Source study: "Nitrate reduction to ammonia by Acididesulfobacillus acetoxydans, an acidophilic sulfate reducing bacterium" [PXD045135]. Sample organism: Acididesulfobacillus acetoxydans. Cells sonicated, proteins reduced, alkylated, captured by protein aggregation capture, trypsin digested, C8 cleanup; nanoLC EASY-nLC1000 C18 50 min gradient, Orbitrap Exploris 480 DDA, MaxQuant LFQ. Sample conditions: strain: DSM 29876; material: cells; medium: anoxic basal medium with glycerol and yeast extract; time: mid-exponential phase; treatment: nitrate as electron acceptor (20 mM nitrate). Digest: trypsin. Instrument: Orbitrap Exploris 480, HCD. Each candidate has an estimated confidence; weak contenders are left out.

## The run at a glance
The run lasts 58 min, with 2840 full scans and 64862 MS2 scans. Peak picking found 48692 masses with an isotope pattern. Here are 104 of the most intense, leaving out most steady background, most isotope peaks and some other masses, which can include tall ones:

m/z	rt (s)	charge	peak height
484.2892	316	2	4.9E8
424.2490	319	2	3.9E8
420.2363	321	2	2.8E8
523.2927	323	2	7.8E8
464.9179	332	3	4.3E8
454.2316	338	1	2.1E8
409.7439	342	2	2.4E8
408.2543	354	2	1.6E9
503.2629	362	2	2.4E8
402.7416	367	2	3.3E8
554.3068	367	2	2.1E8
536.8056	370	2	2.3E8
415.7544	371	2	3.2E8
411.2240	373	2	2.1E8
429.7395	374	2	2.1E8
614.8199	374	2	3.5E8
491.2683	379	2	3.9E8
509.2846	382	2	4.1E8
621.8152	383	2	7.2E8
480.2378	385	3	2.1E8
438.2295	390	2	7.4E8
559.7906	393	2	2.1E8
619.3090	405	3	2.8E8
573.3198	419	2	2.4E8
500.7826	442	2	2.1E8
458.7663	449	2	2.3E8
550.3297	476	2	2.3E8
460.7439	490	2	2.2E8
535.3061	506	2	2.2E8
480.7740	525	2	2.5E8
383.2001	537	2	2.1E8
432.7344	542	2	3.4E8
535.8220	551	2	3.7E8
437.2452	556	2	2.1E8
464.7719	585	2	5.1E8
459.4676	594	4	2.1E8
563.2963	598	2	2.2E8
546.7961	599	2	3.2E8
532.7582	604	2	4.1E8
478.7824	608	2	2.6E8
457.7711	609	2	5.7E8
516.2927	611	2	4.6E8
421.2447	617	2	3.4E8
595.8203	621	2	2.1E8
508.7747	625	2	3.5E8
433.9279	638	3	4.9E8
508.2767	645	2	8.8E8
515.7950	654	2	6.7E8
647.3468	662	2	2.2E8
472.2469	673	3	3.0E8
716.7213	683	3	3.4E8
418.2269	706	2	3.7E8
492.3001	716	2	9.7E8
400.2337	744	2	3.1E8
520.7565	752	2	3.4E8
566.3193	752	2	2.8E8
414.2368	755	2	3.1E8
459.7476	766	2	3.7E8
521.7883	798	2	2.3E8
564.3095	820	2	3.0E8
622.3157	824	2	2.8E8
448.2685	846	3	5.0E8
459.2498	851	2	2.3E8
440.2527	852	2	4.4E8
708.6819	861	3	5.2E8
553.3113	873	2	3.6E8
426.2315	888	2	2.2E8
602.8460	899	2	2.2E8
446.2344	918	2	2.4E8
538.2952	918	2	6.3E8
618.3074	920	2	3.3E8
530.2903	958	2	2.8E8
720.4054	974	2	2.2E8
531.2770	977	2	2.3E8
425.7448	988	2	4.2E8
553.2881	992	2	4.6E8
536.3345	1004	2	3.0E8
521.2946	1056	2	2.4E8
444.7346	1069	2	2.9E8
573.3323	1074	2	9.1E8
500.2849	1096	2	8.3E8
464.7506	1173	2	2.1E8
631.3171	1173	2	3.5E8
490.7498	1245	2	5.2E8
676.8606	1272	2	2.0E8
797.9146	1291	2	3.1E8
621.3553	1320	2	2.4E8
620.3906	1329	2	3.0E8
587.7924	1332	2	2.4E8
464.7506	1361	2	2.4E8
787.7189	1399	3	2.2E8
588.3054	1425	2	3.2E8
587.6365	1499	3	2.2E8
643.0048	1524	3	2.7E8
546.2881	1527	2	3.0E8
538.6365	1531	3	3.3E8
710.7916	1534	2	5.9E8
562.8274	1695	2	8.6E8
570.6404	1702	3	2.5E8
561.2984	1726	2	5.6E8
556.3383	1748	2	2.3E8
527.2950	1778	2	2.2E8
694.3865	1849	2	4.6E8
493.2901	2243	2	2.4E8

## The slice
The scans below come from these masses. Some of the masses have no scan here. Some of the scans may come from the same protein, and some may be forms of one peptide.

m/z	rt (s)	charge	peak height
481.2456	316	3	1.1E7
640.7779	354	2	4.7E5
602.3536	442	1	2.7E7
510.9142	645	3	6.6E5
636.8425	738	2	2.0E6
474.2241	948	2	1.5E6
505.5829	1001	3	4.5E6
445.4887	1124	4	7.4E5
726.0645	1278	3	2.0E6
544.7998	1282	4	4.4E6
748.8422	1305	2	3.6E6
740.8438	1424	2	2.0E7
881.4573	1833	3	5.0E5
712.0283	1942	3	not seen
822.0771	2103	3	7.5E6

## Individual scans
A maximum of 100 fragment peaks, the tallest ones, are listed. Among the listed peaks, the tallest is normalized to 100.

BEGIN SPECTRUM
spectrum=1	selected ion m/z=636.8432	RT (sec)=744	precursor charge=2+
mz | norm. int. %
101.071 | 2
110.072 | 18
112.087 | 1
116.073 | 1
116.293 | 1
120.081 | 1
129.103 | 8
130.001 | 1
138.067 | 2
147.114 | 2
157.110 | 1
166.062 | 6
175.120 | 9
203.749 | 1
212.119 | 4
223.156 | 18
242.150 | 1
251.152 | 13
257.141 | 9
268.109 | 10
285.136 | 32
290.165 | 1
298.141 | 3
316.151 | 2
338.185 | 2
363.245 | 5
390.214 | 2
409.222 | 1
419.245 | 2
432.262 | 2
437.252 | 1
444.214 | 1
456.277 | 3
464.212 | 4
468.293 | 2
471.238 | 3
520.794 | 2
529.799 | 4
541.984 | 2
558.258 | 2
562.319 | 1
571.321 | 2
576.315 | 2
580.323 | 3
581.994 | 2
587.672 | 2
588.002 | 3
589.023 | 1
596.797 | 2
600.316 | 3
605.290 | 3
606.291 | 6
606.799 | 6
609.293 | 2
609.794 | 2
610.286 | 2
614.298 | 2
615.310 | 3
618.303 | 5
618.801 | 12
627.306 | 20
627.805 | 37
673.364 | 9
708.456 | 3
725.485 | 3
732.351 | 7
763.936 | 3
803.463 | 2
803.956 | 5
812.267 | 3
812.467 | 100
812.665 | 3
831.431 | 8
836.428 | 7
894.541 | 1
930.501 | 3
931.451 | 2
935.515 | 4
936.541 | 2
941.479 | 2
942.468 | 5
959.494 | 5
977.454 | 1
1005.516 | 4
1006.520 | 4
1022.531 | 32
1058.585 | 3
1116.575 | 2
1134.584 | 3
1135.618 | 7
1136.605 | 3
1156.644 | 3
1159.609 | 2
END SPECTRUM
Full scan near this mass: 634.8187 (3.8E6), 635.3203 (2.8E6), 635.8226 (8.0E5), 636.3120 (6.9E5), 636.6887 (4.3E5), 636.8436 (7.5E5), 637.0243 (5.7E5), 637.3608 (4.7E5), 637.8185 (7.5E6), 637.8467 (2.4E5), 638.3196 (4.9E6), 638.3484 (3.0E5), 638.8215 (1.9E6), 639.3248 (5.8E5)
Rank 1: HISVYPSGTGVR
Match confidence: 99%
Lower-ranked matches: none close
Marked peaks: {"110.072": "H immonium", "112.087": "R-NH3 immonium", "157.110": "y1-H2O", "175.120": "y1", "223.156": "a2", "251.152": "b2", "338.185": "b3", "419.245": "b4-H2O", "432.262": "y4", "437.252": "b4", "576.315": "y6", "600.316": "b5", "673.364": "y7", "836.428": "y8", "942.468": "b9", "1022.531": "y10", "1135.618": "y11"}

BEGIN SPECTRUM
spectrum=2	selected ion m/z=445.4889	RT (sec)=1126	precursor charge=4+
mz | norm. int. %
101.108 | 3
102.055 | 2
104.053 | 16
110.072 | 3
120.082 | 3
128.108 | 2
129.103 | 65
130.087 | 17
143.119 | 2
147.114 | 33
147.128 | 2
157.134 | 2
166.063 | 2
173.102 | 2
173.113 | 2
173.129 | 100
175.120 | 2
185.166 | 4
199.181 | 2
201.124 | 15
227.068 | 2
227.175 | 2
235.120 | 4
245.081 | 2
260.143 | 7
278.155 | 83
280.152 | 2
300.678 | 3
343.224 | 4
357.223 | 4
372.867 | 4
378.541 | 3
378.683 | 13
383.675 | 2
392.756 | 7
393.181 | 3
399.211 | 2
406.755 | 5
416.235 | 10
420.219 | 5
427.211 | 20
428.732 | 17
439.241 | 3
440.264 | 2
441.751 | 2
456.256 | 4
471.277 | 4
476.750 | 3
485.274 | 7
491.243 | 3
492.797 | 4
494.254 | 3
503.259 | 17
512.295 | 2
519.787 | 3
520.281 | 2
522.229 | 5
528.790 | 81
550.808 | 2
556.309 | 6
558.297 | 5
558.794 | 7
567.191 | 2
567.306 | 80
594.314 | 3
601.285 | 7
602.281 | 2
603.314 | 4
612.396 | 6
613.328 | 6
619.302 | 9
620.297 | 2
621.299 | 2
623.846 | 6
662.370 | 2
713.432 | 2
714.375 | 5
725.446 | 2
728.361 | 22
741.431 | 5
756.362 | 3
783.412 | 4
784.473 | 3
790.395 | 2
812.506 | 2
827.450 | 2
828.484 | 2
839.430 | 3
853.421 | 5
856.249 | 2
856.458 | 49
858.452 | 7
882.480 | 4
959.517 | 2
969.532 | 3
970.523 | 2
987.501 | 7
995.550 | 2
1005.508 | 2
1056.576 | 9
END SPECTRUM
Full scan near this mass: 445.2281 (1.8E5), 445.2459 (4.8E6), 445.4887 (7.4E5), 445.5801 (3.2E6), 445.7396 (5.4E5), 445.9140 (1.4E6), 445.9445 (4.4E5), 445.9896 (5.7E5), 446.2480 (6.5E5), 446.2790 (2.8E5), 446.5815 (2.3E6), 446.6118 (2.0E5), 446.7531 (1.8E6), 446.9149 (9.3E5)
Rank 1: KEEVDLLVPHQANMR
Match confidence: 90%
Lower-ranked matches: none close
Marked peaks: {"101.108": "a1", "102.055": "E immonium", "104.053": "M immonium", "110.072": "H immonium", "175.120": "y1", "235.120": "b4-NH3 2+", "378.683": "y6 2+", "427.211": "y7 2+", "476.750": "y8 2+", "491.243": "y4", "512.295": "b9 2+", "601.285": "b5", "602.281": "y5-NH3", "619.302": "y5", "714.375": "b6", "756.362": "y6", "827.450": "b7", "853.421": "y7"}
Probable co-eluting peptide: SLKDRLVEDMK (3+, m/z 445.25): y1 147.114, b2 201.124, y2 278.155, y3 393.181, y4 522.229, y5 621.299, b6 713.432, b7 812.506, y8 1005.508, b9 1056.576

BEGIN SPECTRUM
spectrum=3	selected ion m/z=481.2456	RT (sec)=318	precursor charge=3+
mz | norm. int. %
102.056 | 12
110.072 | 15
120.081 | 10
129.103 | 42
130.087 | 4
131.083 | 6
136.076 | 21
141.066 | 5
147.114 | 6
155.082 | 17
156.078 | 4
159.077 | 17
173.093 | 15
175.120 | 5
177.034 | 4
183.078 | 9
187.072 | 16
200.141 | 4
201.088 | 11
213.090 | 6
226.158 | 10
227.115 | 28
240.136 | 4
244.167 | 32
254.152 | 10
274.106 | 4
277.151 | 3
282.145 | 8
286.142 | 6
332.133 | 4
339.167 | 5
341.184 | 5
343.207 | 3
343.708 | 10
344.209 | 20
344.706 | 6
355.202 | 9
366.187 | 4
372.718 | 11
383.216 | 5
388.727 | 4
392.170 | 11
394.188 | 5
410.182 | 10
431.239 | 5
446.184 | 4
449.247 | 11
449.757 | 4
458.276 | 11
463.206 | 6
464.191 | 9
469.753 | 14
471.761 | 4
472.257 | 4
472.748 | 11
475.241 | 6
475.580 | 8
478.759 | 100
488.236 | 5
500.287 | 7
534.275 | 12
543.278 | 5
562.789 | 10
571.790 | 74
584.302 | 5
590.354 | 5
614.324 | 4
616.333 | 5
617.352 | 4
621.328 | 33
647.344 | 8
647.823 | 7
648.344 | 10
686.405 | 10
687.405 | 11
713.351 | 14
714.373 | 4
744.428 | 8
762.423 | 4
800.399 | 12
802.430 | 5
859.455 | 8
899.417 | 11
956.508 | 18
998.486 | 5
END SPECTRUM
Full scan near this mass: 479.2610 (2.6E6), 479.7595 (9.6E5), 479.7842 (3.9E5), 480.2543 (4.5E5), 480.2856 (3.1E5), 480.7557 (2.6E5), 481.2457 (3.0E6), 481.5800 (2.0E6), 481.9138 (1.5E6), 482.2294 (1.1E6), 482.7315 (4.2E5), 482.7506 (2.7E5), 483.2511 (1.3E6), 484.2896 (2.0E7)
Rank 1: EAVGEPDKKDEPK
Match confidence: 99%
Lower-ranked matches: none close
Marked peaks: {"102.056": "a1", "129.103": "y1-H2O", "130.087": "y1-NH3", "147.114": "y1", "159.077": "int. GE-CO", "173.093": "a2", "183.078": "b2-H2O", "187.072": "int. GE", "201.088": "b2", "213.090": "int. PD", "226.158": "y2-H2O", "244.167": "y2", "282.145": "b3-H2O", "286.142": "int. VGE", "339.167": "b4-H2O", "341.184": "int. PDK", "355.202": "y3-H2O", "372.718": "y6 2+", "469.753": "y8-H2O 2+", "475.241": "precursor-H2O 3+", "475.580": "precursor-H2O 3+ isotope", "478.759": "y8 2+", "488.236": "y4", "534.275": "y9-H2O 2+", "543.278": "y9 2+", "562.789": "y10-H2O 2+", "571.790": "y10 2+", "584.302": "int. PDKKD", "616.333": "y5", "621.328": "y11 2+", "713.351": "int. PDKKDE", "744.428": "y6", "859.455": "y7", "956.508": "y8"}

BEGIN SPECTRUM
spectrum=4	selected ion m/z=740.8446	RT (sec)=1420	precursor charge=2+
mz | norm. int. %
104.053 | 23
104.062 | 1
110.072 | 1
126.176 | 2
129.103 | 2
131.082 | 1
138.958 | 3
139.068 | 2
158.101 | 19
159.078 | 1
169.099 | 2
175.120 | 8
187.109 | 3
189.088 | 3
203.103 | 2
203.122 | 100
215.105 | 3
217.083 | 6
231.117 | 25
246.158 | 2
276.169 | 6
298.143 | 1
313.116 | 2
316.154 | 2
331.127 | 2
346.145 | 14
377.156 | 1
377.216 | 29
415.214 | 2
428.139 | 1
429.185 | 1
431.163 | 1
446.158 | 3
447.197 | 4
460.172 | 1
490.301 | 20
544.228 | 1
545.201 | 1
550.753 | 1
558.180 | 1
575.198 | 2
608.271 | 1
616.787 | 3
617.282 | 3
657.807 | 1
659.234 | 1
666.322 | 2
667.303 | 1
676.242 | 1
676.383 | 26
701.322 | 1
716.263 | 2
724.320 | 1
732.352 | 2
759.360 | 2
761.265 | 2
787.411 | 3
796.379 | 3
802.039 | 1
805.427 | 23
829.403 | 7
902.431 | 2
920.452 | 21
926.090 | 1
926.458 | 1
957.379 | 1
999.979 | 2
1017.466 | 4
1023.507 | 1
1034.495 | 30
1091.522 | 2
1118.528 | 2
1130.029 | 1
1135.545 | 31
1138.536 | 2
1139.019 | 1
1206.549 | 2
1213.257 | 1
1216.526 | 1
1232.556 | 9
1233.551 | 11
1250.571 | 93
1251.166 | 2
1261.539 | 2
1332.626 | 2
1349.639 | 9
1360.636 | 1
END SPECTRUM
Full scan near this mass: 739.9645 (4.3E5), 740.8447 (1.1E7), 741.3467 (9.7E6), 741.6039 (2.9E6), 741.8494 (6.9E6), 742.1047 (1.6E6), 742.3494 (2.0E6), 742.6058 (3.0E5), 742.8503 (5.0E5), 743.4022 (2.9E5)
Rank 1: MVDTNDEWITTR
Match confidence: 99%
Lower-ranked matches: none close
Marked peaks: {"104.053": "M immonium", "175.120": "y1", "187.109": "int. VD-CO", "189.088": "int. DT-CO", "203.103": "int. TT", "203.122": "a2", "215.105": "int. VD", "217.083": "int. DT", "231.117": "b2", "276.169": "y2", "298.143": "int. VDT-H2O", "313.116": "int. DTN-H2O", "316.154": "int. VDT", "331.127": "int. DTN", "346.145": "b3", "377.216": "y3", "429.185": "b4-H2O", "446.158": "int. DTND", "447.197": "b4", "460.172": "int. TNDE", "490.301": "y4", "545.201": "int. NDEW", "616.787": "y10-H2O 2+", "617.282": "y10-NH3 2+", "659.234": "b6-NH3", "666.322": "y11-H2O 2+", "676.383": "y5", "787.411": "y6-H2O", "805.427": "y6", "920.452": "y7", "1017.466": "y8-NH3", "1034.495": "y8", "1135.545": "y9", "1232.556": "y10-H2O", "1233.551": "y10-NH3", "1250.571": "y10", "1332.626": "y11-NH3", "1349.639": "y11"}

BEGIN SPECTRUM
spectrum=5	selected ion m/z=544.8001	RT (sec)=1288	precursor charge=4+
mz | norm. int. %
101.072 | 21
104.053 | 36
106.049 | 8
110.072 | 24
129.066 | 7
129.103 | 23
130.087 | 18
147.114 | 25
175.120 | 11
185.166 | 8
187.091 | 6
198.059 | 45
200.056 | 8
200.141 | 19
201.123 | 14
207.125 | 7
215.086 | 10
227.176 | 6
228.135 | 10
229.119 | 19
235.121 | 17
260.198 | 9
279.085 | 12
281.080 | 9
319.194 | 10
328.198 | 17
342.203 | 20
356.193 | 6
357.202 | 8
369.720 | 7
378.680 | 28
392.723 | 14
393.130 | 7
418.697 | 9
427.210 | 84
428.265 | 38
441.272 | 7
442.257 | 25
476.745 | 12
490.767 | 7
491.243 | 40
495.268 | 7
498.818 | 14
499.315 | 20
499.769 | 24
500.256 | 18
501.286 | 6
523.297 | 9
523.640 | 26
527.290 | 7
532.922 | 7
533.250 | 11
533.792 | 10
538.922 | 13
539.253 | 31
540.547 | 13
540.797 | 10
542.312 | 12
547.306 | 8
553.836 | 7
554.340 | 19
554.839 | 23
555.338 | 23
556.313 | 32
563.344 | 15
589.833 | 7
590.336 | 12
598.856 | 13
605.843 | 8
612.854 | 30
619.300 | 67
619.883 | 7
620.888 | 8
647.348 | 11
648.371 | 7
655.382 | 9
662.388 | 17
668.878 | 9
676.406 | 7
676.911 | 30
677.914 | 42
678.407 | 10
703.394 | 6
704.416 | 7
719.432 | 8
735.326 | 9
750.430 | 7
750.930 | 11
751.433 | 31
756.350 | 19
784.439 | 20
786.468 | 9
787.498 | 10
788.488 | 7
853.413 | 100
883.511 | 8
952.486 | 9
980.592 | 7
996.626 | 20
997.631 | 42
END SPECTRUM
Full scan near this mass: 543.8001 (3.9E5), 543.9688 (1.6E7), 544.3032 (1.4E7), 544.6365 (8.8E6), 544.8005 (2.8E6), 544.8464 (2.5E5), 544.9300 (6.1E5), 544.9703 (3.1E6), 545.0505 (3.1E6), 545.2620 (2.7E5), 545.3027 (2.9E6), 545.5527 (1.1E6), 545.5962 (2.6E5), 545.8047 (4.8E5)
Compared with scan 2, the neutral mass is about 397.24 Da heavier. The peaks in common include scan 2's y1, y4, y5, y6, y6 2+, y7, y7 2+ and y8 2+.
Rank 1: AGLRKEEVDLLVPHQANMR
Match confidence: 99%
Lower-ranked matches: none close
Marked peaks: {"101.072": "a2", "104.053": "M immonium", "110.072": "H immonium", "129.066": "b2", "175.120": "y1", "201.123": "int. EV-CO", "207.125": "int. PH-CO", "227.176": "int. LL", "229.119": "int. EV", "235.121": "int. PH", "319.194": "b6-H2O 2+", "328.198": "b6 2+", "342.203": "int. DLL", "378.680": "y6 2+", "392.723": "b7 2+", "418.697": "y7-NH3 2+", "427.210": "y7 2+", "441.272": "int. VDLL", "442.257": "b8 2+", "476.745": "y8 2+", "490.767": "b9-H2O 2+", "491.243": "y4", "499.769": "b9 2+", "540.547": "precursor-NH3 4+", "540.797": "precursor-NH3 4+ isotope", "547.306": "b10-H2O 2+", "556.313": "b10 2+", "589.833": "y10 2+", "612.854": "b11 2+", "619.300": "y5", "647.348": "y11 2+", "655.382": "b6", "662.388": "b12 2+", "756.350": "y6", "784.439": "b7", "853.413": "y7", "883.511": "b8", "952.486": "y8"}

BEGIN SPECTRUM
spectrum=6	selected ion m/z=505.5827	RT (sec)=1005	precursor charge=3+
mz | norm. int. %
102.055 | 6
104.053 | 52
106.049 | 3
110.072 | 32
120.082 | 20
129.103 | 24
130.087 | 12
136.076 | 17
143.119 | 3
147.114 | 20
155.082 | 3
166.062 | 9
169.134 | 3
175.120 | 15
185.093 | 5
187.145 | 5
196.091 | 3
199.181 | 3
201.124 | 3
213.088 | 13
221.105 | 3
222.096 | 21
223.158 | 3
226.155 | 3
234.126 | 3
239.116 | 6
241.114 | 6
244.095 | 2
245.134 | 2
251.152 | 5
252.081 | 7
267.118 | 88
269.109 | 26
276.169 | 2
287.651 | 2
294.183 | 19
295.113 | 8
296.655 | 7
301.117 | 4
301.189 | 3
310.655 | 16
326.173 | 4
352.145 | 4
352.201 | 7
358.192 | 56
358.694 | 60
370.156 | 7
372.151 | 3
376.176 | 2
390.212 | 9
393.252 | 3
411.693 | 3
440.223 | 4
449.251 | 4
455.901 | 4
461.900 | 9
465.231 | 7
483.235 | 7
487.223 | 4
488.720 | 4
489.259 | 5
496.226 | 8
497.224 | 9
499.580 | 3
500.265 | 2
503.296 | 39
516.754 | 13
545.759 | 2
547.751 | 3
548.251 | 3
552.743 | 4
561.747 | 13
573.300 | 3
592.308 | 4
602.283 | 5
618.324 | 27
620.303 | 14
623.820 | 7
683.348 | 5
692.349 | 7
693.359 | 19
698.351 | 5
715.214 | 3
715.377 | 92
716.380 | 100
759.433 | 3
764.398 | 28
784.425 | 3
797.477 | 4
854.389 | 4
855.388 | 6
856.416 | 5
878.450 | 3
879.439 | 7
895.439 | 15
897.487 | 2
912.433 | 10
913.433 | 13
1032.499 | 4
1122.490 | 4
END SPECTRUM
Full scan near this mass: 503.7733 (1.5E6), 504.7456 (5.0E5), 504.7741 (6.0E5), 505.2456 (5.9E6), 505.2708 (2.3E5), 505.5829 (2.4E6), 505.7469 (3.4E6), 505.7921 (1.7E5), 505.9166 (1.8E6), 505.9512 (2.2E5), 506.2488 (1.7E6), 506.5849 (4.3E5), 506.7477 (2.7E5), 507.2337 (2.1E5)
Rank 1: MHTIHMAGNEVFK
Match confidence: 99%
Lower-ranked matches: none close
Marked peaks: {"102.055": "E immonium", "104.053": "M immonium", "110.072": "H immonium", "120.082": "F immonium", "129.103": "y1-H2O", "130.087": "y1-NH3", "147.114": "y1", "241.114": "a2", "269.109": "b2", "294.183": "y2", "301.117": "int. GNE", "310.655": "b5 2+", "352.145": "b3-H2O", "352.201": "int. HTI", "370.156": "b3", "372.151": "int. AGNE", "376.176": "b6 2+", "393.252": "y3", "411.693": "b7 2+", "461.900": "y12 3+", "465.231": "b4-H2O", "483.235": "b4", "489.259": "int. HTIH", "497.224": "b9 2+", "499.580": "precursor-H2O 3+", "516.754": "y9 2+", "552.743": "b10-H2O 2+", "561.747": "b10 2+", "573.300": "y10 2+", "592.308": "a5", "602.283": "b5-H2O", "618.324": "y5-H2O", "620.303": "b5", "623.820": "y11 2+", "683.348": "y12-H2O 2+", "692.349": "y12 2+", "693.359": "y6", "764.398": "y7", "895.439": "y8", "1032.499": "y9", "1122.490": "b10"}

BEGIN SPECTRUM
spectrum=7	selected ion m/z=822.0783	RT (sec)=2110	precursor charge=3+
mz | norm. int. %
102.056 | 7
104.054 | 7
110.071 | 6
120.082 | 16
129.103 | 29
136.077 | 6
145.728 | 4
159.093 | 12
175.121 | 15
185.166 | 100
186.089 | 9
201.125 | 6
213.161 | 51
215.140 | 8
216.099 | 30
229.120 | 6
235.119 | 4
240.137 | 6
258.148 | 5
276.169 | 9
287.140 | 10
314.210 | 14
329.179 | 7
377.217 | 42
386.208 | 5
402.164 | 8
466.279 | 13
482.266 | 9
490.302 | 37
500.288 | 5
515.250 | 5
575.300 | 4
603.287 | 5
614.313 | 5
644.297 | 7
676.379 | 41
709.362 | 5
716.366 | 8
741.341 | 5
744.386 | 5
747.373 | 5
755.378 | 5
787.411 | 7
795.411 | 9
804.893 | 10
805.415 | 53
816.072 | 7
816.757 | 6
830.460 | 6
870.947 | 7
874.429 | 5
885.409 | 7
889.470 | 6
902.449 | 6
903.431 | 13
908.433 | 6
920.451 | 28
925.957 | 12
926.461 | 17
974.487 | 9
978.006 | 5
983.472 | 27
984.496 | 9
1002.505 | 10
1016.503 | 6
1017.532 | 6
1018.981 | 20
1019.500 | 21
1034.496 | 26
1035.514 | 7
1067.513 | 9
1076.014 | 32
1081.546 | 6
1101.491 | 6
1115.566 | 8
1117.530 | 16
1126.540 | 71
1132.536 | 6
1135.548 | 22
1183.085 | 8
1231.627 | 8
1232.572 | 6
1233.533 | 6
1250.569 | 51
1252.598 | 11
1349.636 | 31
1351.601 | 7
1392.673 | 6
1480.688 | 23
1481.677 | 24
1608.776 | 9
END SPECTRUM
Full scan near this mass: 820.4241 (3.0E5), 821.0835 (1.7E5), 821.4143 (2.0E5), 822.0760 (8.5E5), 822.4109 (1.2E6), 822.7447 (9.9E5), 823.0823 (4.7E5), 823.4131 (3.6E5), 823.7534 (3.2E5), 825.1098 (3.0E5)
Against scan 4, the neutral mass is about 983.54 Da heavier. Shared peaks include that scan's y4, y5, y6, y7, y8, y9, y10 and y11.
Rank 1: VLTNADLEKMVDTNDEWITTR
Match confidence: 99%
Lower-ranked matches: none close
Marked peaks: {"102.056": "E immonium", "104.054": "M immonium", "159.093": "W immonium", "175.121": "y1", "185.166": "a2", "186.089": "int. NA", "201.125": "int. DL-CO", "213.161": "b2", "215.140": "int. LT", "216.099": "int. TN", "229.120": "int. DL", "240.137": "int. EK-H2O", "258.148": "int. EK", "276.169": "y2", "287.140": "int. TNA", "314.210": "b3", "377.217": "y3", "402.164": "int. TNAD", "482.266": "b5-NH3", "490.302": "y4", "614.313": "b6", "676.379": "y5", "787.411": "y6-H2O", "804.893": "y13 2+", "805.415": "y6", "816.072": "precursor-H2O 3+", "902.449": "y7-H2O", "903.431": "y7-NH3", "920.451": "y7", "925.957": "y15 2+", "926.461": "y15 2+ isotope", "983.472": "y16 2+", "1016.503": "y8-H2O", "1018.981": "y17 2+", "1034.496": "y8", "1035.514": "b18-H2O 2+", "1067.513": "y18-NH3 2+", "1076.014": "y18 2+", "1115.566": "b10", "1117.530": "y9-H2O", "1126.540": "y19 2+", "1135.548": "y9", "1183.085": "y20 2+", "1232.572": "y10-H2O", "1233.533": "y10-NH3", "1250.569": "y10", "1349.636": "y11", "1480.688": "y12", "1608.776": "y13"}

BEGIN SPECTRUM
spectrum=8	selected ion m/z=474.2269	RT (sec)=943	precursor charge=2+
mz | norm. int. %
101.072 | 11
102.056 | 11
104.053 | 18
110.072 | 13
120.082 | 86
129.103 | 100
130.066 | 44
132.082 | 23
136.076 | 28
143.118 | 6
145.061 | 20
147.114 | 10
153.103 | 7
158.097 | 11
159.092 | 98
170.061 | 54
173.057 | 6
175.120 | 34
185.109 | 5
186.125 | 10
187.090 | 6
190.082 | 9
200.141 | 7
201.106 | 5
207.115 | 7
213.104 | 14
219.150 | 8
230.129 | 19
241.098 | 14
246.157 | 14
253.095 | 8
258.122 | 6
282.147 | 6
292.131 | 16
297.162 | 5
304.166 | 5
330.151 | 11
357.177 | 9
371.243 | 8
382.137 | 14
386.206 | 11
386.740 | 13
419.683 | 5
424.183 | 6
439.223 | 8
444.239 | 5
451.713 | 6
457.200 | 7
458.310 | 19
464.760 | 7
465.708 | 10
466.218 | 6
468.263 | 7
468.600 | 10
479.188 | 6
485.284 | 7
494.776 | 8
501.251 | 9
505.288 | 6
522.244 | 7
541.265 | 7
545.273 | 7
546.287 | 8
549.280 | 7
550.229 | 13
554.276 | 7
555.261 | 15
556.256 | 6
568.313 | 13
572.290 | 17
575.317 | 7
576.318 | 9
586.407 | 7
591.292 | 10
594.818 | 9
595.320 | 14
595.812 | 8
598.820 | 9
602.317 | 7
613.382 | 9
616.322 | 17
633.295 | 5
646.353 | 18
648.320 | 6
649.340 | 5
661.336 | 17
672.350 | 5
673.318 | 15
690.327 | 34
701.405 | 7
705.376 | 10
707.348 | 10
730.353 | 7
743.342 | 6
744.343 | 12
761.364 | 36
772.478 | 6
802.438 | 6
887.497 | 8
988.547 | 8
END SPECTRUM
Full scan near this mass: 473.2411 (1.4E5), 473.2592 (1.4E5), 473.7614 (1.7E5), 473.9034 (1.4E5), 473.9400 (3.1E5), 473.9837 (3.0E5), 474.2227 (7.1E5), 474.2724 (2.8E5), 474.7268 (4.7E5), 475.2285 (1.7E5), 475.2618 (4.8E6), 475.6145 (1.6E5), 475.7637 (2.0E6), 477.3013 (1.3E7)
Rank 1: WAGKEWNG
Match confidence: 99%
Lower-ranked matches: none close
Marked peaks: {"102.056": "E immonium", "159.092": "W immonium", "173.057": "y2-NH3", "190.082": "y2", "230.129": "a2", "258.122": "b2", "386.206": "int. AGKE", "465.708": "precursor-NH3 2+", "501.251": "int. GKEW", "554.276": "b5-H2O", "555.261": "b5-NH3", "572.290": "b5", "633.295": "y5", "690.327": "y6", "743.342": "y7-H2O", "744.343": "y7-NH3", "761.364": "y7"}
Probable co-eluting peptide: KGVFTDGEKAVLR (3+, m/z 473.94): y1 175.120, b2 186.125, y4 458.310, y5 586.407, y8 887.497, y9 988.547

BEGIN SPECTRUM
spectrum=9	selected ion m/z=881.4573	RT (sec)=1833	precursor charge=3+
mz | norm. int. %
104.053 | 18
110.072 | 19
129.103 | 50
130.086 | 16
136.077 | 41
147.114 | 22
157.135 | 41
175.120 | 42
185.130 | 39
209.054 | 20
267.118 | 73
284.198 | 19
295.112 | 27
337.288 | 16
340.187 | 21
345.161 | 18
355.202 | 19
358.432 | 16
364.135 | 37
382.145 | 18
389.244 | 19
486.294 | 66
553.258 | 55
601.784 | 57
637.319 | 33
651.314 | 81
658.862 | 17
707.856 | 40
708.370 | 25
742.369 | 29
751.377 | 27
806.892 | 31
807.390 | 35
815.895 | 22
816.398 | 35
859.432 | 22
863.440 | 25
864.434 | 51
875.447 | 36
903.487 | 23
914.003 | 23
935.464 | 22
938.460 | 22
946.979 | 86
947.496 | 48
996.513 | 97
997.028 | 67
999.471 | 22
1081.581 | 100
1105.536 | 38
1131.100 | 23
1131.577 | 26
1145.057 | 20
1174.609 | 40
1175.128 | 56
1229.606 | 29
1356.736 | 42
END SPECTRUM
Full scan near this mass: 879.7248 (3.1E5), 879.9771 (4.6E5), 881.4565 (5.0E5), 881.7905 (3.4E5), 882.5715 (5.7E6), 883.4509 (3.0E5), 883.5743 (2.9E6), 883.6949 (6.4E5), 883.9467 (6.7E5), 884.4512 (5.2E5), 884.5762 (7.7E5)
Rank 1: MYSVGIVGTGSYAPEKVLTNADLEK
Match confidence: 90%
Lower-ranked matches: none close
Marked peaks: {"104.053": "M immonium", "129.103": "y1-H2O", "130.086": "y1-NH3", "136.077": "Y immonium", "147.114": "y1", "267.118": "a2", "295.112": "b2", "364.135": "b3-H2O", "382.145": "b3", "389.244": "y3", "651.314": "b6", "859.432": "y16-NH3 2+", "875.447": "precursor-H2O 3+", "903.487": "y8", "938.460": "y18-NH3 2+", "946.979": "y18 2+", "996.513": "y19 2+", "1081.581": "y21 2+", "1131.100": "y22 2+", "1174.609": "y23 2+", "1356.736": "y12"}

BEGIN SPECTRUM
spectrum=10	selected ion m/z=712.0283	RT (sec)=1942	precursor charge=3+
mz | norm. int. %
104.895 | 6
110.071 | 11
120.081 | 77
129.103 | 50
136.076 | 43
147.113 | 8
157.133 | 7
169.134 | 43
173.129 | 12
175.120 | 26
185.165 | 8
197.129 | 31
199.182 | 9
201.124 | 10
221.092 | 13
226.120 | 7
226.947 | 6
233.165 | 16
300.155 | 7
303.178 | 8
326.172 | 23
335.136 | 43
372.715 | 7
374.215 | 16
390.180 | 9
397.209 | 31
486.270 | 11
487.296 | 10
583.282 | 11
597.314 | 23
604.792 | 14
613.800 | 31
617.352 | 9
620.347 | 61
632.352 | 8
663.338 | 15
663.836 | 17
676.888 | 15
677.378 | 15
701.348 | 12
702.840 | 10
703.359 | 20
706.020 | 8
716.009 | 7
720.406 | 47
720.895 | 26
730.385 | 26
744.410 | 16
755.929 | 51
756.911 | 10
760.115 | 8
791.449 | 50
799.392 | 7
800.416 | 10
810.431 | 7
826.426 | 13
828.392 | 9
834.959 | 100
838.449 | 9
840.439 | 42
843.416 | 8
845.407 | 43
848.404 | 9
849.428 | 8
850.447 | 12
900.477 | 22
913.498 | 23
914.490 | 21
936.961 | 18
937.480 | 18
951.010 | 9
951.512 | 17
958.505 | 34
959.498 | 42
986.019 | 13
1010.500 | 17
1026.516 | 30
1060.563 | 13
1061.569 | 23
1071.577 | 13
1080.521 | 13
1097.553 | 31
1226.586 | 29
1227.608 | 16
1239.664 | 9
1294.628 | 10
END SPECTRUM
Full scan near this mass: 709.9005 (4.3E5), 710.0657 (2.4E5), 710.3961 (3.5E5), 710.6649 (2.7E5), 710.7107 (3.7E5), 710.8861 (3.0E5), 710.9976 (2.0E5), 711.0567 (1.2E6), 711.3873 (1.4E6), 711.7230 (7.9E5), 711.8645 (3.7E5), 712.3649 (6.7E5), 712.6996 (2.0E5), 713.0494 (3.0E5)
Rank 1: YGNMSAASIPVALDEAVRGGR
Match confidence: 90%
Lower-ranked matches: none close
Marked peaks: {"136.076": "Y immonium", "175.120": "y1", "221.092": "b2", "300.155": "int. ALD", "335.136": "b3", "372.715": "y7 2+", "620.347": "y12 2+", "676.888": "y13 2+", "706.020": "precursor-H2O 3+", "720.406": "y14 2+", "744.410": "y7", "755.929": "y15 2+", "791.449": "y16 2+", "826.426": "y17-NH3 2+", "834.959": "y17 2+", "900.477": "y18 2+", "986.019": "y20 2+", "1026.516": "y10-NH3", "1239.664": "y12"}
Probable co-eluting peptide: LVKEDSAGLFIIDNELAQR (3+, m/z 711.06): y2 303.178, y3 374.215, y6 730.385, b8 800.416, b9 913.498, y8 958.505

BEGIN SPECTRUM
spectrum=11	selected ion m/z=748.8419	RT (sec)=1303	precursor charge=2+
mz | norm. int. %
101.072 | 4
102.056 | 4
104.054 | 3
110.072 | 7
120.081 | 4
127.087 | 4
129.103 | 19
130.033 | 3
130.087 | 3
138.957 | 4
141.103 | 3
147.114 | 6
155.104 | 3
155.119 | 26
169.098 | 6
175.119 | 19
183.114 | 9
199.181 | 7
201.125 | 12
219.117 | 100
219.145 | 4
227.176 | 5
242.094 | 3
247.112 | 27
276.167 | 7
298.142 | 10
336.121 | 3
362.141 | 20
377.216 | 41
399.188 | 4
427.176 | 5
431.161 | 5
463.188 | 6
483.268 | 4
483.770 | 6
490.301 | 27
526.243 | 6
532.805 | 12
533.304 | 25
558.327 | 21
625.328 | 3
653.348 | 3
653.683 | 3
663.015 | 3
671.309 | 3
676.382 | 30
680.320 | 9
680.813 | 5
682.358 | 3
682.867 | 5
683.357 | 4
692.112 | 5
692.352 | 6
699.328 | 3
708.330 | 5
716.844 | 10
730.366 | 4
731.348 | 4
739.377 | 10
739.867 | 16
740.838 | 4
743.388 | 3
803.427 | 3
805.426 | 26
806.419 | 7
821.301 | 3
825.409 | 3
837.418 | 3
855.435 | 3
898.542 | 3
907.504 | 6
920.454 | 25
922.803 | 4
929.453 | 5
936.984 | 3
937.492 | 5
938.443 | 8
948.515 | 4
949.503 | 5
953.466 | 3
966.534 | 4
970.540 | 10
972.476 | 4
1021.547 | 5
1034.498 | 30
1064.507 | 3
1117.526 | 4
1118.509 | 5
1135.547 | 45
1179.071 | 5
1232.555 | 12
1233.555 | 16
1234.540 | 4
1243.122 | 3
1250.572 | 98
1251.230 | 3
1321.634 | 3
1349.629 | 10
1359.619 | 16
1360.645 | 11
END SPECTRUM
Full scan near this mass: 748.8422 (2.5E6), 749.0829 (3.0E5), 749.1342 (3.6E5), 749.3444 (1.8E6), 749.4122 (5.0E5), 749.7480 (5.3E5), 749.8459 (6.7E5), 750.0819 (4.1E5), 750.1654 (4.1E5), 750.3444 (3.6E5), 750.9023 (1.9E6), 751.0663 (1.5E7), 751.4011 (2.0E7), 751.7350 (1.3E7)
Relative to scan 4, this peptide measures about 15.99 Da heavier. Shared peaks include that scan's y4, y5, y6, y7, y8, y9, y10 and y11. Shifted by that mass: scan 4's b2 to 247.112, b3 to 362.141, b4 to 463.188.
Rank 1: M[+15.9949]VDTNDEWITTR
Match confidence: 99%
Lower-ranked matches: none close
Marked peaks: {"102.056": "E immonium", "104.054": "M immonium", "175.119": "y1", "183.114": "b2-CH4SO", "219.117": "a2", "247.112": "b2", "276.167": "y2", "298.142": "b3-CH4SO", "362.141": "b3", "377.216": "y3", "399.188": "b4-CH4SO", "431.161": "int. DEW", "463.188": "b4", "490.301": "y4", "676.382": "y5", "716.844": "precursor-CH4SO 2+", "805.426": "y6", "821.301": "b7", "920.454": "y7", "1034.498": "y8", "1117.526": "y9-H2O", "1118.509": "y9-NH3", "1135.547": "y9", "1232.555": "y10-H2O", "1233.555": "y10-NH3", "1250.572": "y10", "1349.629": "y11"}

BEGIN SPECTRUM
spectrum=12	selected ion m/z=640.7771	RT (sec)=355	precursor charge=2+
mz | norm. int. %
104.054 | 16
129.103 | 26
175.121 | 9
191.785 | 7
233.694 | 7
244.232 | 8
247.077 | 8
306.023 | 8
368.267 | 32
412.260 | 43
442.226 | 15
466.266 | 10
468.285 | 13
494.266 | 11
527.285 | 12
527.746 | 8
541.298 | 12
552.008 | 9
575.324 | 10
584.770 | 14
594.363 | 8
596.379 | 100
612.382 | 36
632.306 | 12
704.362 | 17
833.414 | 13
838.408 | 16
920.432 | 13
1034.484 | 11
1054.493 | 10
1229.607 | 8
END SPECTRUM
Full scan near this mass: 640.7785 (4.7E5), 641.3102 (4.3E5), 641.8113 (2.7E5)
Rank 1: MDNSEEATAQGK
Match confidence: 90%
Lower-ranked matches: none close
Marked peaks: {"104.054": "M immonium", "129.103": "y1-H2O", "247.077": "b2", "575.324": "y6", "704.362": "y7", "833.414": "y8", "920.432": "y9", "1034.484": "y10"}

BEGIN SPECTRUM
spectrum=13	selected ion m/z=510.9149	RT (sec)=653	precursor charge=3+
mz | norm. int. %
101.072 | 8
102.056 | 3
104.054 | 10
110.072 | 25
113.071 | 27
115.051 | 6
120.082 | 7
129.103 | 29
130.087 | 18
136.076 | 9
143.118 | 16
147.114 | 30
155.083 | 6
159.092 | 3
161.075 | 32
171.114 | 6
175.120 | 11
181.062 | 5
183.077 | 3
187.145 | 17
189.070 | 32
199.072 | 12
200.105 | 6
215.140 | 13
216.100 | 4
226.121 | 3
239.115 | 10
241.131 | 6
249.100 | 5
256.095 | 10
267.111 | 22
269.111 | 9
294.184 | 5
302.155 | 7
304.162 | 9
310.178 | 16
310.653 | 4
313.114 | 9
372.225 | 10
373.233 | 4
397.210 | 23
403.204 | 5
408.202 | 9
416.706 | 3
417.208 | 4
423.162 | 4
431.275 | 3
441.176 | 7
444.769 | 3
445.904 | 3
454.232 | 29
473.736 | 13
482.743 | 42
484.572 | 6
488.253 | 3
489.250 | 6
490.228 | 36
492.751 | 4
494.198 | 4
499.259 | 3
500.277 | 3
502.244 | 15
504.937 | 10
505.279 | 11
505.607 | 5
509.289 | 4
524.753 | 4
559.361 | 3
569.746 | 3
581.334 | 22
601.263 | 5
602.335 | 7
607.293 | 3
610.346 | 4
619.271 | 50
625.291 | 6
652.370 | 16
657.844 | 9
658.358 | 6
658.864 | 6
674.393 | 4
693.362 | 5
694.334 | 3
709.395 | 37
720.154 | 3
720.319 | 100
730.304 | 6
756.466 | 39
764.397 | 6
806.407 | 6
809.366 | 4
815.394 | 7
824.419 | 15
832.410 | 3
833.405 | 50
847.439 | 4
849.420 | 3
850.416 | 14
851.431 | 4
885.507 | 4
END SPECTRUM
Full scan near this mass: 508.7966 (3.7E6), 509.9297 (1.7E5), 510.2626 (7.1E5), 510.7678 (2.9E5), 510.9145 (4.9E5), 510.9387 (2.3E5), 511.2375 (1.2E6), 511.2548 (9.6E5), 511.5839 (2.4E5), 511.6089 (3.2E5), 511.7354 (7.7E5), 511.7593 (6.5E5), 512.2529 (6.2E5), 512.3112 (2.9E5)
Compared with scan 6, the neutral mass is about 16.00 Da heavier. Recurring here: scan 6's b2, b5 2+, y1, y2, y6 and y7. Shifted by that mass, divided by the ion's charge: that scan's b10 2+ to 569.746, y9 2+ to 524.753.
Rank 1: MHTIHM[+15.9949]AGNEVFK
Match confidence: 90%
Lower-ranked matches: none close
Marked peaks: {"102.056": "E immonium", "104.054": "M immonium", "110.072": "H immonium", "120.082": "F immonium", "129.103": "y1-H2O", "130.087": "y1-NH3", "147.114": "y1", "269.111": "b2", "294.184": "y2", "310.653": "b5 2+", "492.751": "y9-CH4SO 2+", "524.753": "y9 2+", "569.746": "b10 2+", "619.271": "b11 2+", "693.362": "y6", "764.397": "y7", "847.439": "y8-CH4SO"}
Probable co-eluting peptide: GMLTEGEER (2+, m/z 511.24): y1 175.120, b2 189.070, b3 302.155, y2 304.162, b4 403.204, y4 490.228, y6 720.319, y7 833.405

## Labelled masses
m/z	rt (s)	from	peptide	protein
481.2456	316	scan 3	EAVGEPDKKDEPK	tatA
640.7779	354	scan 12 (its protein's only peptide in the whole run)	MDNSEEATAQGK	CAAX amino terminal protease protein (A0A8S0XZV8) (rests on one peptide)
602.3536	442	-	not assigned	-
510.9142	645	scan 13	MHTIHM[+15.9949]AGNEVFK	fabH
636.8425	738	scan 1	HISVYPSGTGVR	HD domain protein (A0A8S0XXI8)
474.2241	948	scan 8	WAGKEWNG	fabH
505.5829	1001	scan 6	MHTIHMAGNEVFK	fabH
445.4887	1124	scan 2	KEEVDLLVPHQANMR	fabH
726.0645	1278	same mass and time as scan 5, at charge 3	AGLRKEEVDLLVPHQANMR	fabH
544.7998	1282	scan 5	AGLRKEEVDLLVPHQANMR	fabH
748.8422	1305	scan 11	M[+15.9949]VDTNDEWITTR	fabH
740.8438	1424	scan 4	MVDTNDEWITTR	fabH
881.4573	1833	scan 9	MYSVGIVGTGSYAPEKVLTNADLEK	fabH
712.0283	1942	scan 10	YGNMSAASIPVALDEAVRGGR	fabH
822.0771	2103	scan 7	VLTNADLEKMVDTNDEWITTR	fabH

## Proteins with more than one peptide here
- Scans 2, 4, 5, 6, 7, 8, 9, 10, 11 and 13: 8 peptides of Beta-ketoacyl-[acyl-carrier-protein] synthase III (fabH, A0A8S0X6P8). These scans cover residues 1-37, 211-223, 240-258, 281-301 and 326-333 of its 333 residues.